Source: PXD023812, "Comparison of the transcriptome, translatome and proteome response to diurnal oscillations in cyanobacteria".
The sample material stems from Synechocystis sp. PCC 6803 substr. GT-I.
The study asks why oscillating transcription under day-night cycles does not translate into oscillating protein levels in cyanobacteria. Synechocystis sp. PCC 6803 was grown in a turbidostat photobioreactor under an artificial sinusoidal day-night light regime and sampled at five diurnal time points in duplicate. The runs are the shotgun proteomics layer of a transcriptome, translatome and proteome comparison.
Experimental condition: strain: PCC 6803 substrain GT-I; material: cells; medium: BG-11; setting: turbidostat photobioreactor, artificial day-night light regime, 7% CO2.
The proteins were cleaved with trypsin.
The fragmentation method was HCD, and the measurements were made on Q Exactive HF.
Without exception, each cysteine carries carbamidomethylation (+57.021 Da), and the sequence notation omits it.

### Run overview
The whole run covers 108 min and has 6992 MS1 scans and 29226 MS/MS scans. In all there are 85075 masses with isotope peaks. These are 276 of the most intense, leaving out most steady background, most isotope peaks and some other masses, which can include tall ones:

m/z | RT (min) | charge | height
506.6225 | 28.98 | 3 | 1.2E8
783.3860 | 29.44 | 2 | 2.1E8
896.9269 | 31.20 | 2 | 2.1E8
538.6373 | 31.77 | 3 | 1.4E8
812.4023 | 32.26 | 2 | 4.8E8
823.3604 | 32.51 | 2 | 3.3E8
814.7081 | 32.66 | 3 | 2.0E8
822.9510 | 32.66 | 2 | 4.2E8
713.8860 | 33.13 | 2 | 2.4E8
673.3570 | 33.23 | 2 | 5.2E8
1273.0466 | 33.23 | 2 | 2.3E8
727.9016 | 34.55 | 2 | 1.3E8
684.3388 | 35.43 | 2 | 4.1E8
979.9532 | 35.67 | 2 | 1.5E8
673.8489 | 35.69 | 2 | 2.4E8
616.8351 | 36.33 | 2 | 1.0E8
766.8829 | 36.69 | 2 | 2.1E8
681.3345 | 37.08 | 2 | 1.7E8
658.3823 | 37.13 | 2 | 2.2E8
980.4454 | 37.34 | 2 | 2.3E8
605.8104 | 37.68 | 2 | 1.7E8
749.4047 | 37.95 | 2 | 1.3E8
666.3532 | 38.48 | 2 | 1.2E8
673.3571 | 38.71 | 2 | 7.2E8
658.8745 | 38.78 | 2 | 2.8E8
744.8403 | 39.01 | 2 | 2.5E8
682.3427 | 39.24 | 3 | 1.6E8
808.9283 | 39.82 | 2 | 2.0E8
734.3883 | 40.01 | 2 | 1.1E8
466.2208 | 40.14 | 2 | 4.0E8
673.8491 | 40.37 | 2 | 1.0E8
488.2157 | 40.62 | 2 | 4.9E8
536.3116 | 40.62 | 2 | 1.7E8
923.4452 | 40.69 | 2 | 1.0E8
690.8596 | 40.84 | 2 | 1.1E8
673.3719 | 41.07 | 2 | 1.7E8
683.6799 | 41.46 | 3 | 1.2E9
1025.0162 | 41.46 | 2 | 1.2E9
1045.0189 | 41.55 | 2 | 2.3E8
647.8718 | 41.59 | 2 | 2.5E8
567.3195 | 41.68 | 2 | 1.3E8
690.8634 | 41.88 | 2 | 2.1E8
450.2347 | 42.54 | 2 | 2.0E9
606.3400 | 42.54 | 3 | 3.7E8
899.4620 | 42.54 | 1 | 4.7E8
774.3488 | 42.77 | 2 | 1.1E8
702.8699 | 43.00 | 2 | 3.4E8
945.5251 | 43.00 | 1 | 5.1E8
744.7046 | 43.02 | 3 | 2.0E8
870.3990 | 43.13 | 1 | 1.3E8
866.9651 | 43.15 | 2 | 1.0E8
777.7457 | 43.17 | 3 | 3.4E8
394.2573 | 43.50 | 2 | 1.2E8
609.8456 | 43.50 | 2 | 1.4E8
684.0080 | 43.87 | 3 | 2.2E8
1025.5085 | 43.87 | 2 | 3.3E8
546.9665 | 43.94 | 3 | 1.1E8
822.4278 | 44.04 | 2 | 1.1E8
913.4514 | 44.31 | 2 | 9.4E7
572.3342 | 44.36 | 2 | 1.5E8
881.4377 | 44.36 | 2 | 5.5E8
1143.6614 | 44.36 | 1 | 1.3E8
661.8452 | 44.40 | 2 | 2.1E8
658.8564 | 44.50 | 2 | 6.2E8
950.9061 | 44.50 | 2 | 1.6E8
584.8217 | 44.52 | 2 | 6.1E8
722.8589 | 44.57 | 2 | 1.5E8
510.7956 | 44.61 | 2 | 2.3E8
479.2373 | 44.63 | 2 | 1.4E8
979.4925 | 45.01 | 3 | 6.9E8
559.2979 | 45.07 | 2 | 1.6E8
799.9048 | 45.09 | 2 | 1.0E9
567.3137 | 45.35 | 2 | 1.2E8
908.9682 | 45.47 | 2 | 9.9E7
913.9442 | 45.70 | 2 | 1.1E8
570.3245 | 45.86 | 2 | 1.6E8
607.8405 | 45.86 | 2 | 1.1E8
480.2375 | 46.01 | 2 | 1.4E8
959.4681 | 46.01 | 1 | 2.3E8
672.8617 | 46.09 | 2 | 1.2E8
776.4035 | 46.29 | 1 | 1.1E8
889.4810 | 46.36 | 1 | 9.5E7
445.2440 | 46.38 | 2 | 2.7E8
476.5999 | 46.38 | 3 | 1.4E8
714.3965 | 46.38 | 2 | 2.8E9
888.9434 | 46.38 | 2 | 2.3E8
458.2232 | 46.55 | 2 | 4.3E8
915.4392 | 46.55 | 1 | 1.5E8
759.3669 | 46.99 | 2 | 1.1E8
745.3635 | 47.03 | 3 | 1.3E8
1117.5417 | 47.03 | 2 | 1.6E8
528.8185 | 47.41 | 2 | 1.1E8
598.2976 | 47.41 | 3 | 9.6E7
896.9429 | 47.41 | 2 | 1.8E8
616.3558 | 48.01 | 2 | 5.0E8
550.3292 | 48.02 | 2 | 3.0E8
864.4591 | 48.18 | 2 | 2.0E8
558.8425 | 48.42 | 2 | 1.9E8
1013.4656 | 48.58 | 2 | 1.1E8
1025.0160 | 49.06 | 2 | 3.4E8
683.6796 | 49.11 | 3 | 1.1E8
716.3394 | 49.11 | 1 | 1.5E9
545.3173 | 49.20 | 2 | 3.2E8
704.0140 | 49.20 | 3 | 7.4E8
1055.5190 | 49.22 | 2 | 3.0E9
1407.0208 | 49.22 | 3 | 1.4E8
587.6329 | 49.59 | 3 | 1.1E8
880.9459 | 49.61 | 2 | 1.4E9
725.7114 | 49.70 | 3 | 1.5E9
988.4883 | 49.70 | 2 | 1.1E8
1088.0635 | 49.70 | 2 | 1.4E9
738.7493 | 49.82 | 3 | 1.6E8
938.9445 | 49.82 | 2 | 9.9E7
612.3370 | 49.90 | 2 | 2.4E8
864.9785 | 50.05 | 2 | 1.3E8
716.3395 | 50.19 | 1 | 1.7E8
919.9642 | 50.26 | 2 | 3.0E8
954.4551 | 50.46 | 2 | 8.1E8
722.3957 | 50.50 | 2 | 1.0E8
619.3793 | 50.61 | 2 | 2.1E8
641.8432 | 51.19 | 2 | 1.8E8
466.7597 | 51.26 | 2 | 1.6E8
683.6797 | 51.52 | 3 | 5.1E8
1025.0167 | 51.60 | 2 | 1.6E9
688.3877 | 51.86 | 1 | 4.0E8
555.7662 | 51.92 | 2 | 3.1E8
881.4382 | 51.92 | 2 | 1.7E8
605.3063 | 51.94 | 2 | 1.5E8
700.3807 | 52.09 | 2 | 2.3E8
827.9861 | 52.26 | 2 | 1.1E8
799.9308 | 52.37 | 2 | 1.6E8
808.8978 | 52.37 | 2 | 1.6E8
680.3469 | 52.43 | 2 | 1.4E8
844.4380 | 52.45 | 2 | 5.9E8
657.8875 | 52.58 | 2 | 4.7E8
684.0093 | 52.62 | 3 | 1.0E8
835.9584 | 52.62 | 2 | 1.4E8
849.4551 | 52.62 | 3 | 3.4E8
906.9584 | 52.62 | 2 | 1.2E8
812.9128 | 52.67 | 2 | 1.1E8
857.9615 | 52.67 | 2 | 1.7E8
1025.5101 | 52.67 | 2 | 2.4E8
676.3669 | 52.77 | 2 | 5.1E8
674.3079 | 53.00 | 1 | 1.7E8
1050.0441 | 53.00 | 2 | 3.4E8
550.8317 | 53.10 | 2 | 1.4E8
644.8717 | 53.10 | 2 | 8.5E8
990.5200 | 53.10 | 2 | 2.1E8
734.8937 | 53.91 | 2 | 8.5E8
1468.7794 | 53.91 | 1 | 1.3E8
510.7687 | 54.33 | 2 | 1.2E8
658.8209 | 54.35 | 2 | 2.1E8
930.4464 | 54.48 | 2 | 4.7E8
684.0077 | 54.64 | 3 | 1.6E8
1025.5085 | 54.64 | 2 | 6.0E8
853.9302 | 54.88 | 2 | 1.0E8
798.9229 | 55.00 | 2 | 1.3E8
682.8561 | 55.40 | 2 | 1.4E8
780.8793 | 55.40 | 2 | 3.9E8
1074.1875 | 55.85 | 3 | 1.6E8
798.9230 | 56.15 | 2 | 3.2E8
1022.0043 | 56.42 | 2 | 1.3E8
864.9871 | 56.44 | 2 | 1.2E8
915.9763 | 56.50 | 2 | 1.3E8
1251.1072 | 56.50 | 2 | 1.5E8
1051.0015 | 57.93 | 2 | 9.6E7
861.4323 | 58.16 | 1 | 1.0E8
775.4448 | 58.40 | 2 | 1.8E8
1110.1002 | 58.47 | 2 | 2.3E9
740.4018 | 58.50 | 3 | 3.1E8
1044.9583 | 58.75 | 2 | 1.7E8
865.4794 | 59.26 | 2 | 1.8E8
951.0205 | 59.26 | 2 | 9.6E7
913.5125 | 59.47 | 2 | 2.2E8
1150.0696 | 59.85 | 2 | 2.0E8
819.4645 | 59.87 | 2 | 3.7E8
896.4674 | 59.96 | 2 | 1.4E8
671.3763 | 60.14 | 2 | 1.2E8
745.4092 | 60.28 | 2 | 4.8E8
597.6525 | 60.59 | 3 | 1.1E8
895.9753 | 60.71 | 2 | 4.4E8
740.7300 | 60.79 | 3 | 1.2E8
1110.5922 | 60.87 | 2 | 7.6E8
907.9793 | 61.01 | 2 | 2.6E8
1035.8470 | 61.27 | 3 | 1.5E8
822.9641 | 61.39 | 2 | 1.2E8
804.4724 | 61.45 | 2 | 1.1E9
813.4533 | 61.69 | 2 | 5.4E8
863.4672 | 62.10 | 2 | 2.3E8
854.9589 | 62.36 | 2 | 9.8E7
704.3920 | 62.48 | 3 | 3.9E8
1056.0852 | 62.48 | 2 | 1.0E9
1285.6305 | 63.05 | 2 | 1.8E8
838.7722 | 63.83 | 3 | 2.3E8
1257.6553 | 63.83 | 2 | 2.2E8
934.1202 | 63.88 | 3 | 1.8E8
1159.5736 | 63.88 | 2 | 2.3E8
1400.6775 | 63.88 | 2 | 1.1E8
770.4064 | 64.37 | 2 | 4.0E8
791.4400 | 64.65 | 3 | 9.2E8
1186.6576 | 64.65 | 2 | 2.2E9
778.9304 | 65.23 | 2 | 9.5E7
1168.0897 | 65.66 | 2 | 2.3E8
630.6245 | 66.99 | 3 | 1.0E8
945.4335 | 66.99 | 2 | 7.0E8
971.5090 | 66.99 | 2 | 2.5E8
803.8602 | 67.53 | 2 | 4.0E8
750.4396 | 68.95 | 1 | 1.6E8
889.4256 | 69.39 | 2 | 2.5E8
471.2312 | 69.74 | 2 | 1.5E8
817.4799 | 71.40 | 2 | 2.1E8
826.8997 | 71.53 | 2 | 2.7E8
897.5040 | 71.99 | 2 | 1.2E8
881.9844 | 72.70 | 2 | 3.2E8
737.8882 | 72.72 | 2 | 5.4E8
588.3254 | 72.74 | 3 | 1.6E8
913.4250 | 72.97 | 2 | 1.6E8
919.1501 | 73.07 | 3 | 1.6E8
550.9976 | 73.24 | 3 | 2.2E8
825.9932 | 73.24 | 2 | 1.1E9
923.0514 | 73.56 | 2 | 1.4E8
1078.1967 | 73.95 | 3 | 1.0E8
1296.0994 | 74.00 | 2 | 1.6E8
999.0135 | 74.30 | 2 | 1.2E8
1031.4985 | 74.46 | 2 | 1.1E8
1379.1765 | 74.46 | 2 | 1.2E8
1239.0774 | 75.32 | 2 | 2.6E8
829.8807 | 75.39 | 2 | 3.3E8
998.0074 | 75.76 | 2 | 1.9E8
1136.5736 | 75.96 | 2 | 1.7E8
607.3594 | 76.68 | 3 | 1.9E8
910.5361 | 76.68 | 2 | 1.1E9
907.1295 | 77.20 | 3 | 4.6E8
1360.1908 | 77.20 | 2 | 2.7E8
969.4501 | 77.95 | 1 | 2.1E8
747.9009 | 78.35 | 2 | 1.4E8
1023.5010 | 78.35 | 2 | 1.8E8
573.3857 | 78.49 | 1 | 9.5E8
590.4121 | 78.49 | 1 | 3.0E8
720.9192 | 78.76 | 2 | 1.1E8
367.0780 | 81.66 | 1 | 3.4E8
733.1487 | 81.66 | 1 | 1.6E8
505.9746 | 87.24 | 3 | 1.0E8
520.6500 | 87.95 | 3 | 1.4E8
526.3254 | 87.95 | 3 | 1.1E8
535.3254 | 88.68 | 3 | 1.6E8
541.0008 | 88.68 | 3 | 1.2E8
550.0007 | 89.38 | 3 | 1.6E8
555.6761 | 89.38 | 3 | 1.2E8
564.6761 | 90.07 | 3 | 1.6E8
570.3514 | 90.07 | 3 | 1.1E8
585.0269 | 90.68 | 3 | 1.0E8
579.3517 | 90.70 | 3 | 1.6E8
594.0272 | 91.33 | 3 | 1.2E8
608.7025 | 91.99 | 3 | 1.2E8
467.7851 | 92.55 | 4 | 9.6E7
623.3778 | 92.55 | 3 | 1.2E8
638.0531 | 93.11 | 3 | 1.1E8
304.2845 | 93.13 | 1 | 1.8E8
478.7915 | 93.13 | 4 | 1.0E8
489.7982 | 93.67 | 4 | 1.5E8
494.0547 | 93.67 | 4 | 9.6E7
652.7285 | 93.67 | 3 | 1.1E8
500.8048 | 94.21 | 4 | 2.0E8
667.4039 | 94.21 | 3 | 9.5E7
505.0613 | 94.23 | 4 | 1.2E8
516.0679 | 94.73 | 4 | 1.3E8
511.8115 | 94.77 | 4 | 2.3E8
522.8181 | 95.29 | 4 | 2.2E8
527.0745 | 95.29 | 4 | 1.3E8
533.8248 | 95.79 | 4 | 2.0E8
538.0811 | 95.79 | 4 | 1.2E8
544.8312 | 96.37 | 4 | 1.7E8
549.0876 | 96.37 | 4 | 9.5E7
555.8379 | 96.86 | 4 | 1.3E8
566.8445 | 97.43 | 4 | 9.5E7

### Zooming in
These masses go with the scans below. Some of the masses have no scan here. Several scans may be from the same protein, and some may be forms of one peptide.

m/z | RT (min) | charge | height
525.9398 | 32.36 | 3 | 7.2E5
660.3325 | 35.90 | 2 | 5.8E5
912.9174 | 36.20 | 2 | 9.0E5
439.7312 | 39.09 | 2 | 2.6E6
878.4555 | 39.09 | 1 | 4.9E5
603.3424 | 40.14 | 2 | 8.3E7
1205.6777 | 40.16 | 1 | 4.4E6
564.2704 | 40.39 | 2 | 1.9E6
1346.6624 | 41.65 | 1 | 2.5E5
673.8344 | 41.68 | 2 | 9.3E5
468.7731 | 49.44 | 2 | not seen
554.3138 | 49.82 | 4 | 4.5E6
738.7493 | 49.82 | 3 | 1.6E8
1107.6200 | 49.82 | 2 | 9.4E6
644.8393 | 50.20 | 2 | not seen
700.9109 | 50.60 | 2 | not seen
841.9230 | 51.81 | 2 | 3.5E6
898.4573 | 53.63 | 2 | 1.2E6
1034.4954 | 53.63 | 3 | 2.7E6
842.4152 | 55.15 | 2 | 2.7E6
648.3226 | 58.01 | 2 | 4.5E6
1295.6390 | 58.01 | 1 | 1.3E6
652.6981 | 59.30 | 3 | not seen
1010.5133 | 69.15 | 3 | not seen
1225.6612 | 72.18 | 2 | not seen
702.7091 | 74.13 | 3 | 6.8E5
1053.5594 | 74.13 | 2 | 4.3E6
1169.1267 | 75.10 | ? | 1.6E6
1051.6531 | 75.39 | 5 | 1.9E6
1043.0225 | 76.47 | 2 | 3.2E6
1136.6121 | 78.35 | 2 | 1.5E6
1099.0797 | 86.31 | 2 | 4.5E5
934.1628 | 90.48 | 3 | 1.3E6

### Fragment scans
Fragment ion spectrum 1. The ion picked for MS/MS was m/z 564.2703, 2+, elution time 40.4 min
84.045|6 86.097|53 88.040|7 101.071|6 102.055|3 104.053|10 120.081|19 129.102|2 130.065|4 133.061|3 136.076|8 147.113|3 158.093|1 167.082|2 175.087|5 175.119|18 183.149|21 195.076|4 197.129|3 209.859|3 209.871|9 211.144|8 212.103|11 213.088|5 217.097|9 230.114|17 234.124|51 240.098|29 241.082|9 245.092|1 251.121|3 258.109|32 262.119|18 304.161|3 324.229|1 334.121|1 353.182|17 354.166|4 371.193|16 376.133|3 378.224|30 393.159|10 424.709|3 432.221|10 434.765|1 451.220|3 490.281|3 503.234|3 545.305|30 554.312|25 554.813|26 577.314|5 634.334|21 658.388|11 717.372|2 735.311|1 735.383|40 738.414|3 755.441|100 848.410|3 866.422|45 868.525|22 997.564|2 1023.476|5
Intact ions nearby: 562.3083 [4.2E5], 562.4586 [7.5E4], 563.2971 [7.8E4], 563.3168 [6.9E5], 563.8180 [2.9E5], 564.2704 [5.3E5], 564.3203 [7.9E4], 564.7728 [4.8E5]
Possible identities:
* NFMTGSAMLR | secure, 99%
Fragment ions: 86.10 immonium L/I | 104.05 immonium M | 120.08 immonium F | 158.09 y1-NH3 | 175.12 y1 | 234.12 a2 | 245.09 b2-NH3 | 262.12 b2 | 376.13 b3-NH3 | 393.16 b3 | 424.71 y8-H2O++ | 490.28 y4 | 577.31 y5 | 634.33 y6 | 717.37 y7-H2O | 735.38 y7 | 848.41 y8-H2O | 866.42 y8
Looks chimeric with: QELPILQER, 2+, precursor 563.32. Ions: 258.11 b2 | 304.16 y2 | 371.19 b3 | 432.22 y3 | 545.31 y4 | 658.39 y5 | 755.44 y6 | 868.53 y7 | 997.56 y8

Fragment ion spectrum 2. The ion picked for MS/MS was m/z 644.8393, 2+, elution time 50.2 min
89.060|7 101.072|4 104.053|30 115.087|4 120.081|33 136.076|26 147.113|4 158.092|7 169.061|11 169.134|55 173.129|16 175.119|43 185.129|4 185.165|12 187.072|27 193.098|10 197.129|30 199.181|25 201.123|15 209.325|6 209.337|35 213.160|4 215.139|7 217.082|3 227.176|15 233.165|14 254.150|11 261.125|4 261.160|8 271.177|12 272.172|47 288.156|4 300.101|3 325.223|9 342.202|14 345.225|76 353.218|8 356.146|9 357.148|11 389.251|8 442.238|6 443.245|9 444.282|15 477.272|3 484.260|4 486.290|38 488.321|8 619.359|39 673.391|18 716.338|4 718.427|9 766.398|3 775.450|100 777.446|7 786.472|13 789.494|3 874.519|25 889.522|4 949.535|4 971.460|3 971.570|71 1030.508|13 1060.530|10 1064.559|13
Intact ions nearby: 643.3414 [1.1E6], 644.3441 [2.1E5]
Possible identities:
* EGMPVGVMVTLR | secure, 99%
Fragment ions: 104.05 immonium M | 158.09 y1-NH3 | 169.06 b2-H2O | 175.12 y1 | 187.07 b2 | 254.15 internal PVG | 271.18 y2-NH3 | 300.10 b3-H2O | 353.22 internal PVGV | 389.25 y3 | 484.26 internal PVGVM | 486.29 y9++ | 488.32 y4 | 619.36 y5 | 718.43 y6 | 775.45 y7 | 874.52 y8 | 971.57 y9

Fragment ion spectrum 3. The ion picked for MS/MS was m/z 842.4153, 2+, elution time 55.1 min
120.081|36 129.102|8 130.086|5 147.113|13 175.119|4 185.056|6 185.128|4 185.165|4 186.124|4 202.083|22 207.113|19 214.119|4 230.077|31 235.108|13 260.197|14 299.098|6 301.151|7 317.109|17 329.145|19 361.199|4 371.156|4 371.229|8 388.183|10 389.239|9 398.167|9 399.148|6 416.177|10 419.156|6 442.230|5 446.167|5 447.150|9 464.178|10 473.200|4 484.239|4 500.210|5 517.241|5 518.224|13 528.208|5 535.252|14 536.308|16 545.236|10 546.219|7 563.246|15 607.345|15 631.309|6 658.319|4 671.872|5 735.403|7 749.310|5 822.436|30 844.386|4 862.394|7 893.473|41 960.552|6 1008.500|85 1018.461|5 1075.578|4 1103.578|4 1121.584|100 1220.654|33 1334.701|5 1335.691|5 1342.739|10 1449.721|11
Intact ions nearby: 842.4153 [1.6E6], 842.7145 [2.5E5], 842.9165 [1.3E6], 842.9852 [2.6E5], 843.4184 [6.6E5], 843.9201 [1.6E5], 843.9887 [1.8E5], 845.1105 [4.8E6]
Possible identities:
* FSN[+0.9840]NVLDASQAFELK | favoured, 80%
* FSNN[+0.9840]VLDASQAFELK | outside chance, 15%
Fragment ions under the best match: 120.08 immonium F | 129.10 y1-H2O | 130.09 y1-NH3 | 147.11 y1 | 186.12 internal NV-CO | 202.08 internal N[+0.9840]N-CO | 207.11 a2 | 214.12 internal NV | 230.08 internal N[+0.9840]N | 235.11 b2 | 260.20 y2 | 299.10 internal SN[+0.9840]N-H2O | 317.11 internal SN[+0.9840]N | 329.15 internal N[+0.9840]NV | 371.23 y3-H2O | 389.24 y3 | 416.18 internal SN[+0.9840]NV | 442.23 internal N[+0.9840]NVL | 446.17 b4-H2O | 447.15 b4-NH3 | 464.18 b4 | 535.25 a5 | 536.31 y4 | 545.24 b5-H2O | 546.22 b5-NH3 | 563.25 b5 | 607.35 y5 | 658.32 b6-H2O | 735.40 y6 | 822.44 y7 | 844.39 b8-H2O | 862.39 b8 | 893.47 y8 | 1008.50 y9 | 1103.58 y10-H2O | 1121.58 y10 | 1220.65 y11 | 1334.70 y12 | 1449.72 y13

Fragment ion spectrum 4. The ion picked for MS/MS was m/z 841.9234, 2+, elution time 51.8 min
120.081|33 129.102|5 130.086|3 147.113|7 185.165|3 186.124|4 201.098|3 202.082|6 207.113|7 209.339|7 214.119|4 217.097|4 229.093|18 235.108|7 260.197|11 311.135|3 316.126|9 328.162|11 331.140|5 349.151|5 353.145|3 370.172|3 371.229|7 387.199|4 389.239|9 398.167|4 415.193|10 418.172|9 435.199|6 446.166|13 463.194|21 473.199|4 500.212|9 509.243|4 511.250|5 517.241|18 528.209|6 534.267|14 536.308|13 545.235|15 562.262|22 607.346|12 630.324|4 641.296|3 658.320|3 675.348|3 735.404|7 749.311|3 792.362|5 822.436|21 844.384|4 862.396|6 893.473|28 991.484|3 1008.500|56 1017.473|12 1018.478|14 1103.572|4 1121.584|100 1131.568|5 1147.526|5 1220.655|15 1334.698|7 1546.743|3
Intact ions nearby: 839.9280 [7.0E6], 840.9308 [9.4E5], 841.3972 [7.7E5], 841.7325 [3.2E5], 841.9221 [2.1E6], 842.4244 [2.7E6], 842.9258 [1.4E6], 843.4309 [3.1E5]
Possible identities:
* FSNNVLDASQAFELK | secure, 99%
Fragment ions: 120.08 immonium F | 129.10 y1-H2O | 130.09 y1-NH3 | 147.11 y1 | 186.12 internal NV-CO | 201.10 internal NN-CO | 202.08 internal SN | 207.11 a2 | 214.12 internal NV | 217.10 b2-H2O | 229.09 internal NN | 235.11 b2 | 260.20 y2 | 316.13 internal SNN | 328.16 internal NNV | 331.14 b3-H2O | 349.15 b3 | 371.23 y3-H2O | 389.24 y3 | 415.19 internal SNNV | 435.20 a4 | 446.17 b4-NH3 | 463.19 b4 | 534.27 a5 | 536.31 y4 | 545.24 b5-NH3 | 562.26 b5 | 607.35 y5 | 658.32 b6-NH3 | 675.35 b6 | 735.40 y6 | 822.44 y7 | 844.38 b8-NH3 | 893.47 y8 | 1008.50 y9 | 1103.57 y10-H2O | 1121.58 y10 | 1220.66 y11 | 1334.70 y12

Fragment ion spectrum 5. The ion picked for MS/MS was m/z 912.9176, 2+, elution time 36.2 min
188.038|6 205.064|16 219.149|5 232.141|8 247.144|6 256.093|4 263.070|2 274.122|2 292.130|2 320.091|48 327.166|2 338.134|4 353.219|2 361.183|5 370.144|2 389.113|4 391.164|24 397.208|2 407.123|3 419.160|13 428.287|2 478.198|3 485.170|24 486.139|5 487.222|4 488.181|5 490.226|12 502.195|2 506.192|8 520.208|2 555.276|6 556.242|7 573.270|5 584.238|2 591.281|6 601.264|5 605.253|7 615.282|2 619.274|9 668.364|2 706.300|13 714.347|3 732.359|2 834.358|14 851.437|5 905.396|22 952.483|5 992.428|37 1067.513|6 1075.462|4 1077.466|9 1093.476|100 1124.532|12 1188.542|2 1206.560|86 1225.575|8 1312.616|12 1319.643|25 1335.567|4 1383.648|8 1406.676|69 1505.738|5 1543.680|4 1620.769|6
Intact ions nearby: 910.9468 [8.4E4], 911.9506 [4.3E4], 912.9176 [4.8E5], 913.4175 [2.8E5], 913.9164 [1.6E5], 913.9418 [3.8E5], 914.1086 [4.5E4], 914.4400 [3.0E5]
Possible identities:
* GM[+15.9949]DVSIITSAQTDEEGR | secure, 99%
Fragment ions: 205.06 b2 | 232.14 y2 | 256.09 b3-CH4SO | 263.07 internal M[+15.9949]D | 320.09 b3 | 361.18 y3 | 391.16 a4 | 419.16 b4 | 478.20 a5 | 488.18 b5-H2O | 490.23 y4 | 506.19 b5 | 555.28 b6-CH4SO | 591.28 a6 | 601.26 b6-H2O | 605.25 y5 | 619.27 b6 | 668.36 b7-CH4SO | 706.30 y6 | 714.35 b7-H2O | 732.36 b7 | 834.36 y7 | 905.40 y8 | 992.43 y9 | 1075.46 y10-H2O | 1093.48 y10 | 1188.54 y11-H2O | 1206.56 y11 | 1319.64 y12 | 1406.68 y13 | 1505.74 y14 | 1620.77 y15

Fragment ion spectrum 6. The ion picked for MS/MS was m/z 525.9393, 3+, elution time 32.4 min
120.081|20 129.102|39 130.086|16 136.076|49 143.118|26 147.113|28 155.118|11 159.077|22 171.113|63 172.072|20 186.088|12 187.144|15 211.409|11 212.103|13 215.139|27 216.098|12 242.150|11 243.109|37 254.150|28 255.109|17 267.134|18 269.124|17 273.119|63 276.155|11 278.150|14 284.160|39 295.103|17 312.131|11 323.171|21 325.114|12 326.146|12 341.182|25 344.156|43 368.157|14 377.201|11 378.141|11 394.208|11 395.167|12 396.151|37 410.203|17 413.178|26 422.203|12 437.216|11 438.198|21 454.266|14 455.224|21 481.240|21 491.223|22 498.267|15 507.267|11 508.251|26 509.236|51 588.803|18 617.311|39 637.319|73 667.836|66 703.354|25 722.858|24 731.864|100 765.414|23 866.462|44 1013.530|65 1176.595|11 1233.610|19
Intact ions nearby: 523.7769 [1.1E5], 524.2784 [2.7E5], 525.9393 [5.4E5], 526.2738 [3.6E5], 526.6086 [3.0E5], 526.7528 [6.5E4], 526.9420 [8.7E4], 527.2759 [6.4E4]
Possible identities:
* LGATGYFTKPYTEK | secure, 99%
Fragment ions: 120.08 immonium F | 129.10 y1-H2O | 130.09 y1-NH3 | 136.08 immonium Y | 143.12 a2 | 147.11 y1 | 159.08 internal TG | 171.11 b2 | 242.15 b3 | 276.16 y2 | 377.20 y3 | 498.27 y8-H2O++ | 507.27 y8++ | 588.80 y9++ | 617.31 y10++ | 637.32 y5 | 667.84 y11++ | 703.35 y12++ | 722.86 y13-H2O++ | 731.86 y13++ | 765.41 y6 | 866.46 y7 | 1013.53 y8 | 1176.60 y9 | 1233.61 y10

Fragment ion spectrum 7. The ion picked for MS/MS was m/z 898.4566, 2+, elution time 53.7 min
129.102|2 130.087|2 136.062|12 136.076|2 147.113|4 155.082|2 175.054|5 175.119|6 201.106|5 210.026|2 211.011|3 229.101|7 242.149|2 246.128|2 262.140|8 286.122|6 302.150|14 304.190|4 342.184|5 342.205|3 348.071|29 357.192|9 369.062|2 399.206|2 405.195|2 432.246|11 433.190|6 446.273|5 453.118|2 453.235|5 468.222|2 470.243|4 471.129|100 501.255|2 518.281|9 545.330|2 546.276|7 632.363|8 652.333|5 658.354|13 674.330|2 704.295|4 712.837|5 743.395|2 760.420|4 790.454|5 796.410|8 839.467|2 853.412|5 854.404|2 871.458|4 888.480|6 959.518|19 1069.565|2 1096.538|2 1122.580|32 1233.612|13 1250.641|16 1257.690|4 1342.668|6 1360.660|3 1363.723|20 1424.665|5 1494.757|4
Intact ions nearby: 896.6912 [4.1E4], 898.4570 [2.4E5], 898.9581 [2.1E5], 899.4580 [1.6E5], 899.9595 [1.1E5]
Possible identities:
* FGPMLQYAQQSLGIDK | secure, 99%
Fragment ions: 129.10 y1-H2O | 130.09 y1-NH3 | 136.08 immonium Y | 147.11 y1 | 262.14 y2 | 286.12 internal GPM | 302.15 b3 | 342.18 internal PML | 399.21 internal GPML | 405.20 a4 | 432.25 y4 | 433.19 b4 | 470.24 internal PMLQ | 518.28 a5 | 545.33 y5 | 546.28 b5 | 632.36 y6 | 674.33 b6 | 743.40 y7-NH3 | 760.42 y7 | 796.41 y14++ | 871.46 y8-NH3 | 888.48 y8 | 959.52 y9 | 1122.58 y10 | 1233.61 y11-NH3 | 1250.64 y11 | 1363.72 y12 | 1494.76 y13

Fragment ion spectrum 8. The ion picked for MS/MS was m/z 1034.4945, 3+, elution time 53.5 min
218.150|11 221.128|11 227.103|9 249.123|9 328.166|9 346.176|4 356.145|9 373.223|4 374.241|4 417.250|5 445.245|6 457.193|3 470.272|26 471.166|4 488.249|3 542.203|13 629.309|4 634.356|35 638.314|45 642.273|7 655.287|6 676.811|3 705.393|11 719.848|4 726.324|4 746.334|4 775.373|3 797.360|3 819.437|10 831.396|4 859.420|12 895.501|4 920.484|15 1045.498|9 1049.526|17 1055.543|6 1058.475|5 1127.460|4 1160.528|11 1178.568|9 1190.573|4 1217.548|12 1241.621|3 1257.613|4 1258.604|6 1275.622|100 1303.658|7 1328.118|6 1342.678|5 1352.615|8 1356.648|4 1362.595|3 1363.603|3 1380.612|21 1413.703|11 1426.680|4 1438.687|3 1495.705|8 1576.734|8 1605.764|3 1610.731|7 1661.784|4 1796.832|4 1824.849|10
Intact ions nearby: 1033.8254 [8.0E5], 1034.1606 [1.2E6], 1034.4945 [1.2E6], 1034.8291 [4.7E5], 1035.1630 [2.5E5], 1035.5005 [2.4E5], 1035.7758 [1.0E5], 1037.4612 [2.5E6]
Possible identities:
* FTPVPFKEEDLWN[+0.9840]GYPEETNAPYGVAK picked at isotope +2 | probable, 90%
Fragment ions: 218.15 y2 | 221.13 a2 | 227.10 internal PE | 249.12 b2 | 328.17 b3-H2O | 346.18 b3 | 356.15 internal PEE | 373.22 internal PFK | 374.24 y4 | 417.25 a4 | 445.25 b4 | 457.19 internal PEET | 488.25 internal PYGVA | 629.31 y12-H2O++ | 634.36 y6 | 638.31 y12++ | 642.27 internal PEETNA | 705.39 y7 | 719.85 y13++ | 746.33 internal PFKEED | 797.36 y15-NH3++ | 819.44 y8 | 831.40 b14++ | 920.48 y9 | 1049.53 y10 | 1178.57 y11 | 1190.57 b10 | 1257.61 y12-H2O | 1258.60 y12-NH3 | 1275.62 y12 | 1303.66 b11 | 1328.12 y23++ | 1438.69 y13 | 1495.71 y14 | 1610.73 y15 | 1661.78 b14 | 1824.85 b15

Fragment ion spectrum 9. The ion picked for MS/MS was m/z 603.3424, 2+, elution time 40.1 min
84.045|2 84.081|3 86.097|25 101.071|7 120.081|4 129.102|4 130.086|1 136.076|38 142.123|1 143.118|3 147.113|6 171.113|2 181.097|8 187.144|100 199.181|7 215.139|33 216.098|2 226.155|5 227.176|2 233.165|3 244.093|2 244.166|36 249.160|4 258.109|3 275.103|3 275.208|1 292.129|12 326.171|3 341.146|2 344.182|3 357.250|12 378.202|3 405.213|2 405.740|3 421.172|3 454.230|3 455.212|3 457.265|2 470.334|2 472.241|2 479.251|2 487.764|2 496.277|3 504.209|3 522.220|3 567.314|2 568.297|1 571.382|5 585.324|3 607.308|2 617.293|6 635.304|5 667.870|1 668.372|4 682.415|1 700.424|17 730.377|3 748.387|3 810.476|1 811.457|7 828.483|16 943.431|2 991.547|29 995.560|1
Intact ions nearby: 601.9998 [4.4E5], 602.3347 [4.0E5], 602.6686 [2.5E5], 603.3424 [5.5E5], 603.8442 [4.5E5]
Possible identities:
* TLYQETILPK | secure, 99%
Fragment ions: 84.05 immonium E-H2O | 84.08 immonium K-NH3 | 86.10 immonium L/I | 101.07 immonium Q | 129.10 y1-H2O | 130.09 y1-NH3 | 136.08 immonium Y | 147.11 y1 | 187.14 a2 | 199.18 internal IL-CO | 215.14 b2 | 226.16 y2-H2O | 227.18 internal IL | 244.17 y2 | 258.11 internal QE | 292.13 internal YQ | 326.17 internal ETI-H2O | 344.18 internal ETI | 357.25 y3 | 378.20 b3 | 405.21 internal LYQ | 405.74 y7-H2O++ | 421.17 internal YQE | 457.27 internal ETIL | 470.33 y4 | 472.24 internal QETI | 487.76 y8-NH3++ | 496.28 y8++ | 522.22 internal YQET | 571.38 y5 | 607.31 a5 | 617.29 b5-H2O | 635.30 b5 | 682.42 y6-H2O | 700.42 y6 | 810.48 y7-H2O | 811.46 y7-NH3 | 828.48 y7 | 991.55 y8

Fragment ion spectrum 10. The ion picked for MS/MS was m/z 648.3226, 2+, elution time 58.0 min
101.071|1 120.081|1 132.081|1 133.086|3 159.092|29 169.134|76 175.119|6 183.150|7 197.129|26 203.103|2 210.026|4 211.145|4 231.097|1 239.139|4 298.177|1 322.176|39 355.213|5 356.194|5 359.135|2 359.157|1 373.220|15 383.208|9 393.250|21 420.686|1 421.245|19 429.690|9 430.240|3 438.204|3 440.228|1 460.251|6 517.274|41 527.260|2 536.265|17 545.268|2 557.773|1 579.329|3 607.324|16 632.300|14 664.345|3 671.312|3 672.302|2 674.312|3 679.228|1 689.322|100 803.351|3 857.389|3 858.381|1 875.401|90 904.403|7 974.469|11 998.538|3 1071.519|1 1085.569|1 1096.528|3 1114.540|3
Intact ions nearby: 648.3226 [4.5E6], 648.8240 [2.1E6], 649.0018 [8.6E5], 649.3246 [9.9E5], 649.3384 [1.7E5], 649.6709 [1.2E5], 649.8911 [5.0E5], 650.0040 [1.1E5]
Possible identities:
* [-17.0265]-QLPVWGDGSPTR | secure, 99%
Fragment ions: 101.07 immonium Q | 159.09 immonium W | 175.12 y1 | 183.15 internal LP-CO | 197.13 a2 | 211.15 internal LP | 322.18 b3 | 355.21 y3-H2O | 356.19 y3-NH3 | 359.14 internal WGD | 373.22 y3 | 383.21 internal PVW | 393.25 a4 | 421.25 b4 | 429.69 y8-NH3++ | 438.20 y8++ | 440.23 internal PVWG | 460.25 y4 | 517.27 y5 | 527.26 y10-H2O++ | 536.27 y10++ | 579.33 a5 | 607.32 b5 | 632.30 y6 | 664.35 b6 | 671.31 y7-H2O | 672.30 y7-NH3 | 689.32 y7 | 857.39 y8-H2O | 858.38 y8-NH3 | 875.40 y8 | 974.47 y9 | 1071.52 y10
Looks chimeric with: TEQLVFLPLTEEDSAPR, 3+, precursor 649.00. Ions: 231.10 b2 | 359.16 b3 | 430.24 y4 | 545.27 y5 | 674.31 y6 | 803.35 y7 | 904.40 y8 | 1114.54 y10

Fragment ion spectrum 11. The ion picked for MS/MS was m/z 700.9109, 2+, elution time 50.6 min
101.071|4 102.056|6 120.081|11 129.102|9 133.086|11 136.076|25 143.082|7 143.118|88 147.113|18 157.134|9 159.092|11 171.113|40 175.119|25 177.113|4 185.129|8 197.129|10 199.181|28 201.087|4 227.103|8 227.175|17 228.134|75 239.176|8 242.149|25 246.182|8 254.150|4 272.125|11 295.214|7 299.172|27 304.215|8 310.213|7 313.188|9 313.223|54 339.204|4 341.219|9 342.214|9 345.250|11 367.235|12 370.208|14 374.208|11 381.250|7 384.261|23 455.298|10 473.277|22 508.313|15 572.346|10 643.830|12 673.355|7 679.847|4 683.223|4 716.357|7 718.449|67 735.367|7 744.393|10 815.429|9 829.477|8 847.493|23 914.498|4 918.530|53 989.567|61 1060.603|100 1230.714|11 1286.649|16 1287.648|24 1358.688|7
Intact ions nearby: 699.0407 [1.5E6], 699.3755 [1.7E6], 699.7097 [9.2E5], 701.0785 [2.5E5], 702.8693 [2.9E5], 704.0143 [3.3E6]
Possible identities:
* GLGIAAAEPLYVVK | secure, 99%
Fragment ions: 102.06 immonium E | 129.10 y1-H2O | 136.08 immonium Y | 143.08 internal AA | 143.12 a2 | 147.11 y1 | 157.13 internal IA-CO | 171.11 b2 | 185.13 internal IA | 201.09 internal AE | 227.10 internal EP | 228.13 b3 | 242.15 internal GIA | 246.18 y2 | 272.13 internal AAE | 313.19 internal GIAA | 313.22 a4 | 341.22 b4 | 345.25 y3 | 374.21 internal PLY | 473.28 internal PLYV | 508.31 y4 | 572.35 internal PLYVV | 718.45 y6 | 829.48 y7-H2O | 847.49 y7 | 918.53 y8 | 989.57 y9 | 1060.60 y10 | 1230.71 y12

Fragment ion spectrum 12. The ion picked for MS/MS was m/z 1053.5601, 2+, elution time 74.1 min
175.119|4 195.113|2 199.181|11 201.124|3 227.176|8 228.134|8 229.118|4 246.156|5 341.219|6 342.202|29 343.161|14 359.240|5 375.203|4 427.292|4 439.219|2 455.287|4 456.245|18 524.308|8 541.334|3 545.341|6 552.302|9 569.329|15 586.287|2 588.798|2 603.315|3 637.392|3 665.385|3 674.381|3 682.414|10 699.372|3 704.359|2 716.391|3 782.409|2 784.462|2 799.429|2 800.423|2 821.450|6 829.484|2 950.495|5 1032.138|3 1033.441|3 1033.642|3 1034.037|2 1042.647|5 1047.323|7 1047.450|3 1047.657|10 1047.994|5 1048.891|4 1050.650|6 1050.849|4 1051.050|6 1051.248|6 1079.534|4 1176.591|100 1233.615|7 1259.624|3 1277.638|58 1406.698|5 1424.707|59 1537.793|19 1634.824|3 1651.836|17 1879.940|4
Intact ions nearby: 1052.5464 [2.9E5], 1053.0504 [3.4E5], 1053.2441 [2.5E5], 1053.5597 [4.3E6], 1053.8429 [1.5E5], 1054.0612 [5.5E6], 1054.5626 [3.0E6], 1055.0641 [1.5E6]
Possible identities:
* LIDLNLFTPEEFESVIAR | secure, 99%
Fragment ions: 175.12 y1 | 199.18 a2 | 201.12 internal ID-CO | 227.18 b2 | 228.13 internal LN | 229.12 internal ID | 246.16 y2 | 341.22 internal LNL | 342.20 b3 | 343.16 internal DLN | 359.24 y3 | 375.20 internal NLF | 427.29 a4 | 455.29 b4 | 456.25 internal IDLN | 541.33 a5 | 545.34 y5 | 552.30 b5-NH3 | 569.33 b5 | 588.80 y10++ | 665.39 b6-NH3 | 674.38 y6 | 682.41 b6 | 821.45 y7 | 829.48 b7 | 950.50 y8 | 1079.53 y9 | 1176.59 y10 | 1259.62 y11-H2O | 1277.64 y11 | 1406.70 y12-H2O | 1424.71 y12 | 1537.79 y13 | 1651.84 y14 | 1879.94 y16

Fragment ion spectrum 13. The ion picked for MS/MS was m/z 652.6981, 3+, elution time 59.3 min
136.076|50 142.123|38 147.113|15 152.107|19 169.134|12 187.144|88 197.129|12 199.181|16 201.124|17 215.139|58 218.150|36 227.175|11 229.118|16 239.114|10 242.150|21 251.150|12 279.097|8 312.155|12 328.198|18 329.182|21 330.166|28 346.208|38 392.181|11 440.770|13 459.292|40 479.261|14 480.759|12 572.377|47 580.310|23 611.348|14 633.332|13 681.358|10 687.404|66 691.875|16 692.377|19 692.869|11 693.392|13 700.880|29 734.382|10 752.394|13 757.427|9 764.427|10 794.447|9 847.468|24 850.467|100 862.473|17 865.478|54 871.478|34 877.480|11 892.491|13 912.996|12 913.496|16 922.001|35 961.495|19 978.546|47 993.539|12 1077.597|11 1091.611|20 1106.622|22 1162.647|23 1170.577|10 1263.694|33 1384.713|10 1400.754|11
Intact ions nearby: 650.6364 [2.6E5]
Possible identities:
* LTDLLHTALQYDLLQAK | secure, 99%
Fragment ions: 136.08 immonium Y | 147.11 y1 | 187.14 a2 | 197.13 b2-H2O | 199.18 internal LL-CO | 201.12 y2-NH3 | 215.14 b2 | 218.15 y2 | 227.18 internal LL | 229.12 internal DL | 239.11 internal HT | 242.15 internal LQ | 251.15 internal LH | 279.10 internal YD | 312.16 b3-H2O | 328.20 y3-H2O | 329.18 y3-NH3 | 330.17 b3 | 346.21 y3 | 392.18 internal YDL | 459.29 y4 | 479.26 internal DLLH | 480.76 y8-H2O++ | 572.38 y5 | 687.40 y6 | 691.88 y12-H2O++ | 692.38 y12-H2O++ isotope | 693.39 b6 | 700.88 y12++ | 757.43 y13++ | 794.45 b7 | 847.47 b8-H2O | 850.47 y7 | 862.47 y15-H2O++ | 865.48 b8 | 871.48 y15++ | 913.00 y16-H2O++ | 913.50 y16-NH3++ | 922.00 y16++ | 961.50 y8-NH3 | 978.55 precursor++ | 1091.61 y9 | 1106.62 b10 | 1162.65 y10 | 1263.69 y11 | 1384.71 b12 | 1400.75 y12

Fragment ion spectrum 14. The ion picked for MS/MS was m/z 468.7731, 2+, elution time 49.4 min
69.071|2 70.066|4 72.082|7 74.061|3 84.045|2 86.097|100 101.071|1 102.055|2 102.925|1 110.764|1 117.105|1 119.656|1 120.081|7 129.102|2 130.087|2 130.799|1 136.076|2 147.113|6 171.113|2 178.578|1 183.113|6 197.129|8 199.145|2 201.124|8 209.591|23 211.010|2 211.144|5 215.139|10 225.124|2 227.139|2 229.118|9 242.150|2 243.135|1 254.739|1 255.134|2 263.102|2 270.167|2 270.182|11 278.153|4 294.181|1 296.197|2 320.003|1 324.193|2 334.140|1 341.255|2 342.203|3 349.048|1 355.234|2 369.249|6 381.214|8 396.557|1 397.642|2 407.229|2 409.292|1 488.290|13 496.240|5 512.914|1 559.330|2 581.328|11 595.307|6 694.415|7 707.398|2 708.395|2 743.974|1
Possible identities:
* ELLSLSFK | secure, 99%
Fragment ions: 84.05 immonium E-H2O | 86.10 immonium L/I | 102.06 a1 | 120.08 immonium F | 129.10 y1-H2O | 130.09 y1-NH3 | 147.11 y1 | 183.11 internal LS-H2O | 201.12 internal LS | 215.14 a2 | 225.12 b2-H2O | 243.14 b2 | 294.18 y2 | 381.21 y3 | 581.33 y5 | 694.42 y6

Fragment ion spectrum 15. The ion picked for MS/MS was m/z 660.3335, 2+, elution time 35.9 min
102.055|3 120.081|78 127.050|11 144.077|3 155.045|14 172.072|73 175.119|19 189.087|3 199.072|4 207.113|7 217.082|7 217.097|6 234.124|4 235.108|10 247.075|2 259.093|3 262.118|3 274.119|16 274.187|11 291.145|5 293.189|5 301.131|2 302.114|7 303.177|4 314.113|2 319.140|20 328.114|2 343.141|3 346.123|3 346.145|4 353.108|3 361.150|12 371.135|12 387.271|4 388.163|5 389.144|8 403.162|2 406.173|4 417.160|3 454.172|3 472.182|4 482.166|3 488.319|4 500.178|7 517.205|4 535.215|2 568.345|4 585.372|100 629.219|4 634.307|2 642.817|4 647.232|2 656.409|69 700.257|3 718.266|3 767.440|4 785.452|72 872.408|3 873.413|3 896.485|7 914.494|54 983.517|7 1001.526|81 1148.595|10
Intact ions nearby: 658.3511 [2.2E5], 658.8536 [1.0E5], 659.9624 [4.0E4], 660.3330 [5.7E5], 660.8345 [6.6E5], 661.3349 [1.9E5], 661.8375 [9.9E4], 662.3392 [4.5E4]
Possible identities:
* GNFSEEAPTIVR | secure, 99%
Fragment ions: 102.06 immonium E | 120.08 immonium F | 144.08 a2 | 155.05 b2-NH3 | 172.07 b2 | 175.12 y1 | 189.09 internal SE-CO | 199.07 internal SE-H2O | 207.11 internal FS-CO | 217.08 internal SE | 217.10 internal FS-H2O | 234.12 internal NF-CO | 235.11 internal FS | 259.09 internal EE | 262.12 internal NF | 274.19 y2 | 291.15 a3 | 301.13 b3-H2O | 302.11 b3-NH3 | 319.14 b3 | 328.11 internal SEE-H2O | 346.12 internal SEE | 387.27 y3 | 388.16 b4-H2O | 389.14 b4-NH3 | 406.17 b4 | 417.16 internal SEEA | 488.32 y4 | 517.21 b5-H2O | 535.22 b5 | 568.35 y5-NH3 | 585.37 y5 | 647.23 b6-NH3 | 656.41 y6 | 718.27 b7-NH3 | 767.44 y7-H2O | 785.45 y7 | 896.49 y8-H2O | 914.49 y8 | 983.52 y9-H2O | 1001.53 y9 | 1148.60 y10

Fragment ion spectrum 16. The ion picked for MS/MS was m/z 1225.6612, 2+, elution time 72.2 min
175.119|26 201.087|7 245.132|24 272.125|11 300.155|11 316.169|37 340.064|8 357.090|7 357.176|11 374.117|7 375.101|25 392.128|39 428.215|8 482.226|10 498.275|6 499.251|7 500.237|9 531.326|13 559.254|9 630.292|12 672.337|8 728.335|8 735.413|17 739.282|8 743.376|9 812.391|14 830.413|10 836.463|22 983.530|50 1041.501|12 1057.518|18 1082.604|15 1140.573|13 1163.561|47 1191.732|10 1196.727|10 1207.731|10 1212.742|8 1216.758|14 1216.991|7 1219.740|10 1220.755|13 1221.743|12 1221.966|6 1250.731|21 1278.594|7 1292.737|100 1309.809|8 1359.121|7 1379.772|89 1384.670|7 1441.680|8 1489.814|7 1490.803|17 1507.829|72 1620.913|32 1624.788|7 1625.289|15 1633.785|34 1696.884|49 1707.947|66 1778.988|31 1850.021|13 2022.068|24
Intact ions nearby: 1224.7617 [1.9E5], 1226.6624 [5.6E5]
Possible identities:
* LMAIGDAASLQSPLVFTGFGSLVR | secure, 99%
Fragment ions: 175.12 y1 | 245.13 b2 | 316.17 b3 | 357.18 internal AIGD | 531.33 y5 | 672.34 b7 | 735.41 y7 | 743.38 b8 | 812.39 b9-H2O | 830.41 b9 | 836.46 y8 | 983.53 y9 | 1082.60 y10 | 1140.57 b12-H2O | 1292.74 y12 | 1379.77 y13 | 1489.81 y14-H2O | 1490.80 y14-NH3 | 1507.83 y14 | 1620.91 y15 | 1707.95 y16 | 1778.99 y17 | 1850.02 y18 | 2022.07 y20

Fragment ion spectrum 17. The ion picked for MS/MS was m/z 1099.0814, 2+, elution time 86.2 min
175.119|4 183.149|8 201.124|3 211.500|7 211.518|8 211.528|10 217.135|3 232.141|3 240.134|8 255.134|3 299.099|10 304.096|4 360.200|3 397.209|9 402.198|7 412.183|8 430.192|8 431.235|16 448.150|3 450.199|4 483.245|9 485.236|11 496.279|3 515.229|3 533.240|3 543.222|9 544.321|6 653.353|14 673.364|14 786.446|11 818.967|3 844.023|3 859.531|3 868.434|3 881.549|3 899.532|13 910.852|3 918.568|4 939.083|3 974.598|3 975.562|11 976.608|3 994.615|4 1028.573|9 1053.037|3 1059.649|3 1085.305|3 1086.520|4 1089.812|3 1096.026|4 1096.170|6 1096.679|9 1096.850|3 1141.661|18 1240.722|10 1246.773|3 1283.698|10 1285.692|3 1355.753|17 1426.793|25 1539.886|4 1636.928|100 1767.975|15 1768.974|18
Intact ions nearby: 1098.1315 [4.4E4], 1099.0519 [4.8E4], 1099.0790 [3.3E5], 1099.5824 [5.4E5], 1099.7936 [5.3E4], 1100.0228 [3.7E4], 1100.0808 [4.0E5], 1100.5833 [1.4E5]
Possible identities:
* GDGSIMPIADVLELIEIAQGR | secure, 99%
Fragment ions: 175.12 y1 | 201.12 internal SI | 232.14 y2 | 299.10 b4-H2O | 360.20 y3 | 397.21 internal PIAD | 402.20 a5 | 412.18 b5-H2O | 430.19 b5 | 431.24 y4 | 496.28 internal PIADV | 543.22 b6-H2O | 544.32 y5 | 673.36 y6 | 786.45 y7 | 818.97 y15++ | 899.53 y8 | 1028.57 y9 | 1141.66 y10 | 1240.72 y11 | 1355.75 y12 | 1426.79 y13 | 1539.89 y14 | 1636.93 y15 | 1767.98 y16 | 1768.97 y16 isotope

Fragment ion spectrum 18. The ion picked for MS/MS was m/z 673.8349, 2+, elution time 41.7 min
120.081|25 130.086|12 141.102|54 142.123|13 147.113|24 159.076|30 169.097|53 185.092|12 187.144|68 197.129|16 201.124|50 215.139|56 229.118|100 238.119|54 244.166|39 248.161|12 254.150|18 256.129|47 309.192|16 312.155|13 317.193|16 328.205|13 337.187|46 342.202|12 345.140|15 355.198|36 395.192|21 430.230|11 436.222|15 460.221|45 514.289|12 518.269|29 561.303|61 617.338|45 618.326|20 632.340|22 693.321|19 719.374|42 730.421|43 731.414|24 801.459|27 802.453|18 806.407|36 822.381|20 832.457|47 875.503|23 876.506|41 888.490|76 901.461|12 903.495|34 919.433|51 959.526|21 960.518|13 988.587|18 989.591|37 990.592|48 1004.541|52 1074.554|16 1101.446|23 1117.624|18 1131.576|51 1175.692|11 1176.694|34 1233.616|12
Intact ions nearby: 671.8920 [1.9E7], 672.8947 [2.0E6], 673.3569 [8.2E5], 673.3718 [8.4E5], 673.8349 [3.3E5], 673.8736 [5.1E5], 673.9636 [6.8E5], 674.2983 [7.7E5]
Possible identities:
* [-17.0265]-QVTTQLQEGMTK | probable, 90%
Fragment ions: 130.09 y1-NH3 | 147.11 y1 | 248.16 y2 | 312.16 b3 | 395.19 b4-H2O | 436.22 y4 | 693.32 y6 | 806.41 y7
Looks chimeric with: VEITAISAPGYPK, 2+, precursor 673.37. Ions: 229.12 b2 | 244.17 y2 | 342.20 b3 | 514.29 b5 | 561.30 y5 | 632.34 y6 | 719.37 y7 | 832.46 y8 | 903.50 y9 | 1004.54 y10 | 1117.62 y11

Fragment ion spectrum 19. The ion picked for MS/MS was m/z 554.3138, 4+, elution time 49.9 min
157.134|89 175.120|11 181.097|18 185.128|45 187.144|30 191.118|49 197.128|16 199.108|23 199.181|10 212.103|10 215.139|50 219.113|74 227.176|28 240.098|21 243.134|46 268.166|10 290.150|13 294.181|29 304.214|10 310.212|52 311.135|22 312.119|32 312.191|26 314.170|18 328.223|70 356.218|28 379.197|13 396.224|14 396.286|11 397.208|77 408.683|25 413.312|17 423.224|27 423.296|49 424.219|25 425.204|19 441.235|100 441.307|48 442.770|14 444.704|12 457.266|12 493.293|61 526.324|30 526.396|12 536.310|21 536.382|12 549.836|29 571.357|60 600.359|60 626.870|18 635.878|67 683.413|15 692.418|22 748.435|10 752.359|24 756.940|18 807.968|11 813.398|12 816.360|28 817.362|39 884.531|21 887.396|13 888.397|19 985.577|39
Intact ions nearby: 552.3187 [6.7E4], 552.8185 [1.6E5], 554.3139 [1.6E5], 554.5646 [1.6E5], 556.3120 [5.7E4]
Possible identities:
* ALESSLTELATITGQKPVVTR | secure, 99%
Fragment ions: 157.13 a2 | 175.12 y1 | 185.13 b2 | 314.17 b3 | 442.77 y8++ | 457.27 internal LTEL | 493.29 y9++ | 549.84 y10++ | 571.36 y5 | 600.36 y11++ | 626.87 y12-H2O++ | 635.88 y12++ | 683.41 y13-H2O++ | 692.42 y13++ | 756.94 y14++ | 813.40 b8-H2O | 884.53 y8 | 985.58 y9

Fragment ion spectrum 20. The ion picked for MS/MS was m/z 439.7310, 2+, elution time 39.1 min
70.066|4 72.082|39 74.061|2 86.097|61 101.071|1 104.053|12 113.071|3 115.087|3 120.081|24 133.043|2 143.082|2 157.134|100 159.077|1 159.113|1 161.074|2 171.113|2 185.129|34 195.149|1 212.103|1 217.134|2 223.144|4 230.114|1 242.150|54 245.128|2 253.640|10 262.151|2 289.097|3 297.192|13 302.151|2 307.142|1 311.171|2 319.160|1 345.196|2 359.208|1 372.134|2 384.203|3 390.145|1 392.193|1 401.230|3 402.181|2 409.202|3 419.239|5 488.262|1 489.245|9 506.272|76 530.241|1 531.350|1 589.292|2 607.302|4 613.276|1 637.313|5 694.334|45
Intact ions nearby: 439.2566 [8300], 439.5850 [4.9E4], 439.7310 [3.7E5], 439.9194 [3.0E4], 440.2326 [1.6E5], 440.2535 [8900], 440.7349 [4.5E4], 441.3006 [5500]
Possible identities:
* ALGMPFRS | secure, 99%
Fragment ions: 70.07 immonium P | 86.10 immonium L/I | 104.05 immonium M | 120.08 immonium F | 157.13 a2 | 171.11 internal LG | 185.13 b2 | 242.15 b3 | 245.13 y2-NH3 | 253.64 y4++ | 262.15 y2 | 302.15 internal LGM | 319.16 y5++ | 392.19 y3-NH3 | 401.23 internal PFR | 488.26 y4-H2O | 489.25 y4-NH3 | 506.27 y4 | 637.31 y5 | 694.33 y6

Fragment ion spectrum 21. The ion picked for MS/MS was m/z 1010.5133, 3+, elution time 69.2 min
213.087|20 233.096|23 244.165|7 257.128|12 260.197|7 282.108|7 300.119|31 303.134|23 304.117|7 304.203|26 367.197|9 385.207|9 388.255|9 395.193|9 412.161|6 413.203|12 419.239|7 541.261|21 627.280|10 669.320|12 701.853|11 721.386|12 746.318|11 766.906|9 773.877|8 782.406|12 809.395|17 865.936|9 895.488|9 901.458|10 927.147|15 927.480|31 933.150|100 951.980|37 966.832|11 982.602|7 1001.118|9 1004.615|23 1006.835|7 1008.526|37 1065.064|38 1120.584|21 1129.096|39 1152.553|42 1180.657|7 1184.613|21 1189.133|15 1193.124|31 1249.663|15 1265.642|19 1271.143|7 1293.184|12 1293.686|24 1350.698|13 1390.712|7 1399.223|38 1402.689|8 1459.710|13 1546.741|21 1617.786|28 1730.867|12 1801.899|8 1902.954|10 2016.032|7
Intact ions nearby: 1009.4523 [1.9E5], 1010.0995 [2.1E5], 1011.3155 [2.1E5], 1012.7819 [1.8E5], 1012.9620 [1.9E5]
Possible identities:
* MTPDSLQQLLTAIASGHISSQEGFEQLK | secure, 99%
Fragment ions: 213.09 internal PD | 233.10 b2 | 260.20 y2 | 282.11 internal PDS-H2O | 300.12 internal PDS | 388.26 y3 | 413.20 internal PDSL | 541.26 internal PDSLQ | 627.28 b6-H2O | 669.32 internal PDSLQQ | 701.85 y12++ | 721.39 y6 | 773.88 y14++ | 809.40 y15++ | 865.94 y16++ | 901.46 y17++ | 933.15 y26+++ | 951.98 y18++ | 966.83 y27+++ | 1008.53 y19++ | 1065.06 y20++ | 1120.58 y21-NH3++ | 1129.10 y21++ | 1152.55 y10 | 1184.61 y22-NH3++ | 1193.12 y22++ | 1249.66 y23++ | 1265.64 y11 | 1293.18 y24++ | 1293.69 y24++ isotope | 1350.70 y25++ | 1390.71 y26-NH3++ | 1399.22 y26++ | 1402.69 y12 | 1459.71 y13 | 1546.74 y14 | 1617.79 y15 | 1730.87 y16 | 1801.90 y17 | 1902.95 y18 | 2016.03 y19

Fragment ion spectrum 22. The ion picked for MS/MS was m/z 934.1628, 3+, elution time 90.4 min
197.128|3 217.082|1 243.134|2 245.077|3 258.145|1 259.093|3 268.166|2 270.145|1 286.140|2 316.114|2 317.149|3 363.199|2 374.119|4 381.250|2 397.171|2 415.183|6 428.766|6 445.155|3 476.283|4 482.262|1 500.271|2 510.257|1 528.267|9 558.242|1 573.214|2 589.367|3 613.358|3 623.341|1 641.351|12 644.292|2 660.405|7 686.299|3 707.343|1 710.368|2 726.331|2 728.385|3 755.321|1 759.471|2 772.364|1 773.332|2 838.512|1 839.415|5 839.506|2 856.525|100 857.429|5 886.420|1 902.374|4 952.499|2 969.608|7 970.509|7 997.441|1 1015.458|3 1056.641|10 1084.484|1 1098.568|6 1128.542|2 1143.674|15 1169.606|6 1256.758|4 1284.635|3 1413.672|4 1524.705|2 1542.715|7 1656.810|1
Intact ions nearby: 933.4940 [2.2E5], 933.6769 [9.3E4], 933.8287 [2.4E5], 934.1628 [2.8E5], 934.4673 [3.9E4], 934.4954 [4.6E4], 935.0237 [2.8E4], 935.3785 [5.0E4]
Possible identities:
* N[+0.9840]GLELLSELQADEELSSIPVALLTSR picked at isotope +2 | probable, 90%
Fragment ions: 197.13 internal PV | 217.08 internal SE | 243.13 internal LE | 245.08 internal DE | 258.15 a3 | 259.09 internal EE | 268.17 internal PVA | 286.14 b3 | 316.11 internal ADE | 363.20 y3 | 374.12 internal DEE | 381.25 internal IPVA | 397.17 b4-H2O | 415.18 b4 | 428.77 y8++ | 445.16 internal ADEE | 476.28 y4 | 500.27 a5 | 510.26 b5-H2O | 528.27 b5 | 589.37 y5 | 613.36 a6 | 623.34 b6-H2O | 641.35 b6 | 660.41 y6 | 710.37 b7-H2O | 728.39 b7 | 759.47 y7 | 838.51 y8-H2O | 839.42 b8-H2O | 839.51 y8-NH3 | 856.53 y8 | 857.43 b8 | 952.50 b9-H2O | 969.61 y9 | 970.51 b9 | 1056.64 y10 | 1098.57 b10 | 1143.67 y11 | 1169.61 b11 | 1256.76 y12 | 1284.64 b12 | 1413.67 b13 | 1524.71 b14-H2O | 1542.72 b14

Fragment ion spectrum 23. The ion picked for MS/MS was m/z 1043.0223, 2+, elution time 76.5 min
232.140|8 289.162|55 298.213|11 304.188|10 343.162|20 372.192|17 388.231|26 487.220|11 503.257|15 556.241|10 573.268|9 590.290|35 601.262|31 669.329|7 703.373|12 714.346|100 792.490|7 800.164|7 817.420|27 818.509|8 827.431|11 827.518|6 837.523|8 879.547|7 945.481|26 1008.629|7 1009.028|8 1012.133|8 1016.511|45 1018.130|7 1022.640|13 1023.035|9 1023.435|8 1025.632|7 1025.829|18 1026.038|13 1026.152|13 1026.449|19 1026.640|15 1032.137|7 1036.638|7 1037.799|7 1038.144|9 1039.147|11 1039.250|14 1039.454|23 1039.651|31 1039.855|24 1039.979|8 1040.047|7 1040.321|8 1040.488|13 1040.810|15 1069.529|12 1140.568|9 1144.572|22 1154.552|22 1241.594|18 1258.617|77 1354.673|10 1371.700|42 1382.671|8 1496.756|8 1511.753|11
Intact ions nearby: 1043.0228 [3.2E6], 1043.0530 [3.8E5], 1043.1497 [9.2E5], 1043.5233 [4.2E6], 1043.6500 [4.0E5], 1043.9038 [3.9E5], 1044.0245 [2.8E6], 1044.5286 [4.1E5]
Possible identities:
* [-17.0265]-QFLDNLLNQAQNLSDVGGR | secure, 99%
Fragment ions: 232.14 y2 | 289.16 y3 | 343.16 internal LDN | 372.19 b3 | 388.23 y4 | 487.22 b4 | 503.26 y5 | 573.27 y6-NH3 | 590.29 y6 | 601.26 b5 | 703.37 y7 | 714.35 b6 | 817.42 y8 | 827.43 b7 | 945.48 y9 | 1016.51 y10 | 1069.53 b9 | 1140.57 b10 | 1144.57 y11 | 1241.59 y12-NH3 | 1258.62 y12 | 1354.67 y13-NH3 | 1371.70 y13 | 1382.67 b12

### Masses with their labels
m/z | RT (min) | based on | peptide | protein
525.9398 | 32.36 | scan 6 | LGATGYFTKPYTEK | histidine kinase (Q55527)
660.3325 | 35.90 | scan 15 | GNFSEEAPTIVR | histidine kinase (Q55527)
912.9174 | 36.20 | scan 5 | GM[+15.9949]DVSIITSAQTDEEGR | rplE
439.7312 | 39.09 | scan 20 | ALGMPFRS | rplE
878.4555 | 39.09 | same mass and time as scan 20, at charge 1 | ALGMPFRS | rplE
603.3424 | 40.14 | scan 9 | TLYQETILPK | rplE
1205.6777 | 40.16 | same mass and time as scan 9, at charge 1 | TLYQETILPK | rplE
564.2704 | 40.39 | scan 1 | NFMTGSAMLR | prlC
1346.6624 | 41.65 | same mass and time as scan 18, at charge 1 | [-17.0265]-QVTTQLQEGMTK | histidine kinase (Q55527)
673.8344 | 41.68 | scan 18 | [-17.0265]-QVTTQLQEGMTK | histidine kinase (Q55527)
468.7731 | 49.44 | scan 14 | ELLSLSFK | histidine kinase (Q55527)
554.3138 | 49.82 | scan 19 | ALESSLTELATITGQKPVVTR | rplE
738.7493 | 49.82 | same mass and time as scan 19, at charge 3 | ALESSLTELATITGQKPVVTR | rplE
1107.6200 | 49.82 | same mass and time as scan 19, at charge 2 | ALESSLTELATITGQKPVVTR | rplE
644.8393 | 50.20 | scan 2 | EGMPVGVMVTLR | rplE
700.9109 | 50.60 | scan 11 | GLGIAAAEPLYVVK | mnmA
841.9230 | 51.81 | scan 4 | FSNNVLDASQAFELK | prlC
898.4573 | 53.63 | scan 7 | FGPMLQYAQQSLGIDK | mnmA
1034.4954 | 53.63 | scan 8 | FTPVPFKEEDLWN[+0.9840]GYPEETNAPYGVAK picked at isotope +2 | fcl
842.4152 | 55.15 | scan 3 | FSN[+0.9840]NVLDASQAFELK (site uncertain) | prlC
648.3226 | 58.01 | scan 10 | [-17.0265]-QLPVWGDGSPTR | fcl
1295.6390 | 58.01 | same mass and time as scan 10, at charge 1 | [-17.0265]-QLPVWGDGSPTR | fcl
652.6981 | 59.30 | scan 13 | LTDLLHTALQYDLLQAK | Sll0147 protein (P74454)
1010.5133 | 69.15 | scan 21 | MTPDSLQQLLTAIASGHISSQEGFEQLK | Sll1489 protein (P74601)
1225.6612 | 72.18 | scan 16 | LMAIGDAASLQSPLVFTGFGSLVR | Sll0147 protein (P74454)
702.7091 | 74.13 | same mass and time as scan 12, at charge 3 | LIDLNLFTPEEFESVIAR | Sll0147 protein (P74454)
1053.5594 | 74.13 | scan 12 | LIDLNLFTPEEFESVIAR | Sll0147 protein (P74454)
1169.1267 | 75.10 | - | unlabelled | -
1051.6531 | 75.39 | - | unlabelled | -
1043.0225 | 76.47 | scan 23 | [-17.0265]-QFLDNLLNQAQNLSDVGGR | histidine kinase (Q55527)
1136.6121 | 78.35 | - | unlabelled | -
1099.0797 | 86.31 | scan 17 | GDGSIMPIADVLELIEIAQGR | histidine kinase (Q55527)
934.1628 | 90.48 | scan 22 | N[+0.9840]GLELLSELQADEELSSIPVALLTSR picked at isotope +2 | histidine kinase (Q55527)

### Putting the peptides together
- Scans 1, 3 and 4: 2 peptides of oligopeptidase A (prlC, P74571). These scans cover residues 189-203 and 567-576 of its 713 residues.
- Scans 2, 5, 9, 19 and 20: 5 peptides of Large ribosomal subunit protein uL5 (rplE, P73308). These scans cover residues 7-16, 50-70, 82-93, 152-168 and 173-180 of its 180 residues.
- Scans 6, 14, 15, 17, 18, 22 and 23: 7 peptides of histidine kinase (slr0322, Q55527). These scans cover residues 310-328, 425-436, 755-775, 813-820, 858-883, 895-908 and 943-954 of its 1095 residues.
- Scans 7 and 11: 2 peptides of tRNA-specific 2-thiouridylase MnmA (mnmA, P73755). These scans cover residues 101-116 and 241-254 of its 358 residues.
- Scans 8 and 10: 2 peptides of GDP-L-fucose synthase (fcl, P72585). These scans cover residues 117-143 and 201-212 of its 312 residues.
- Scans 12, 13 and 16: 3 peptides of Sll0147 protein (sll0147, P74454). These scans cover residues 223-240, 468-491 and 496-512 of its 668 residues.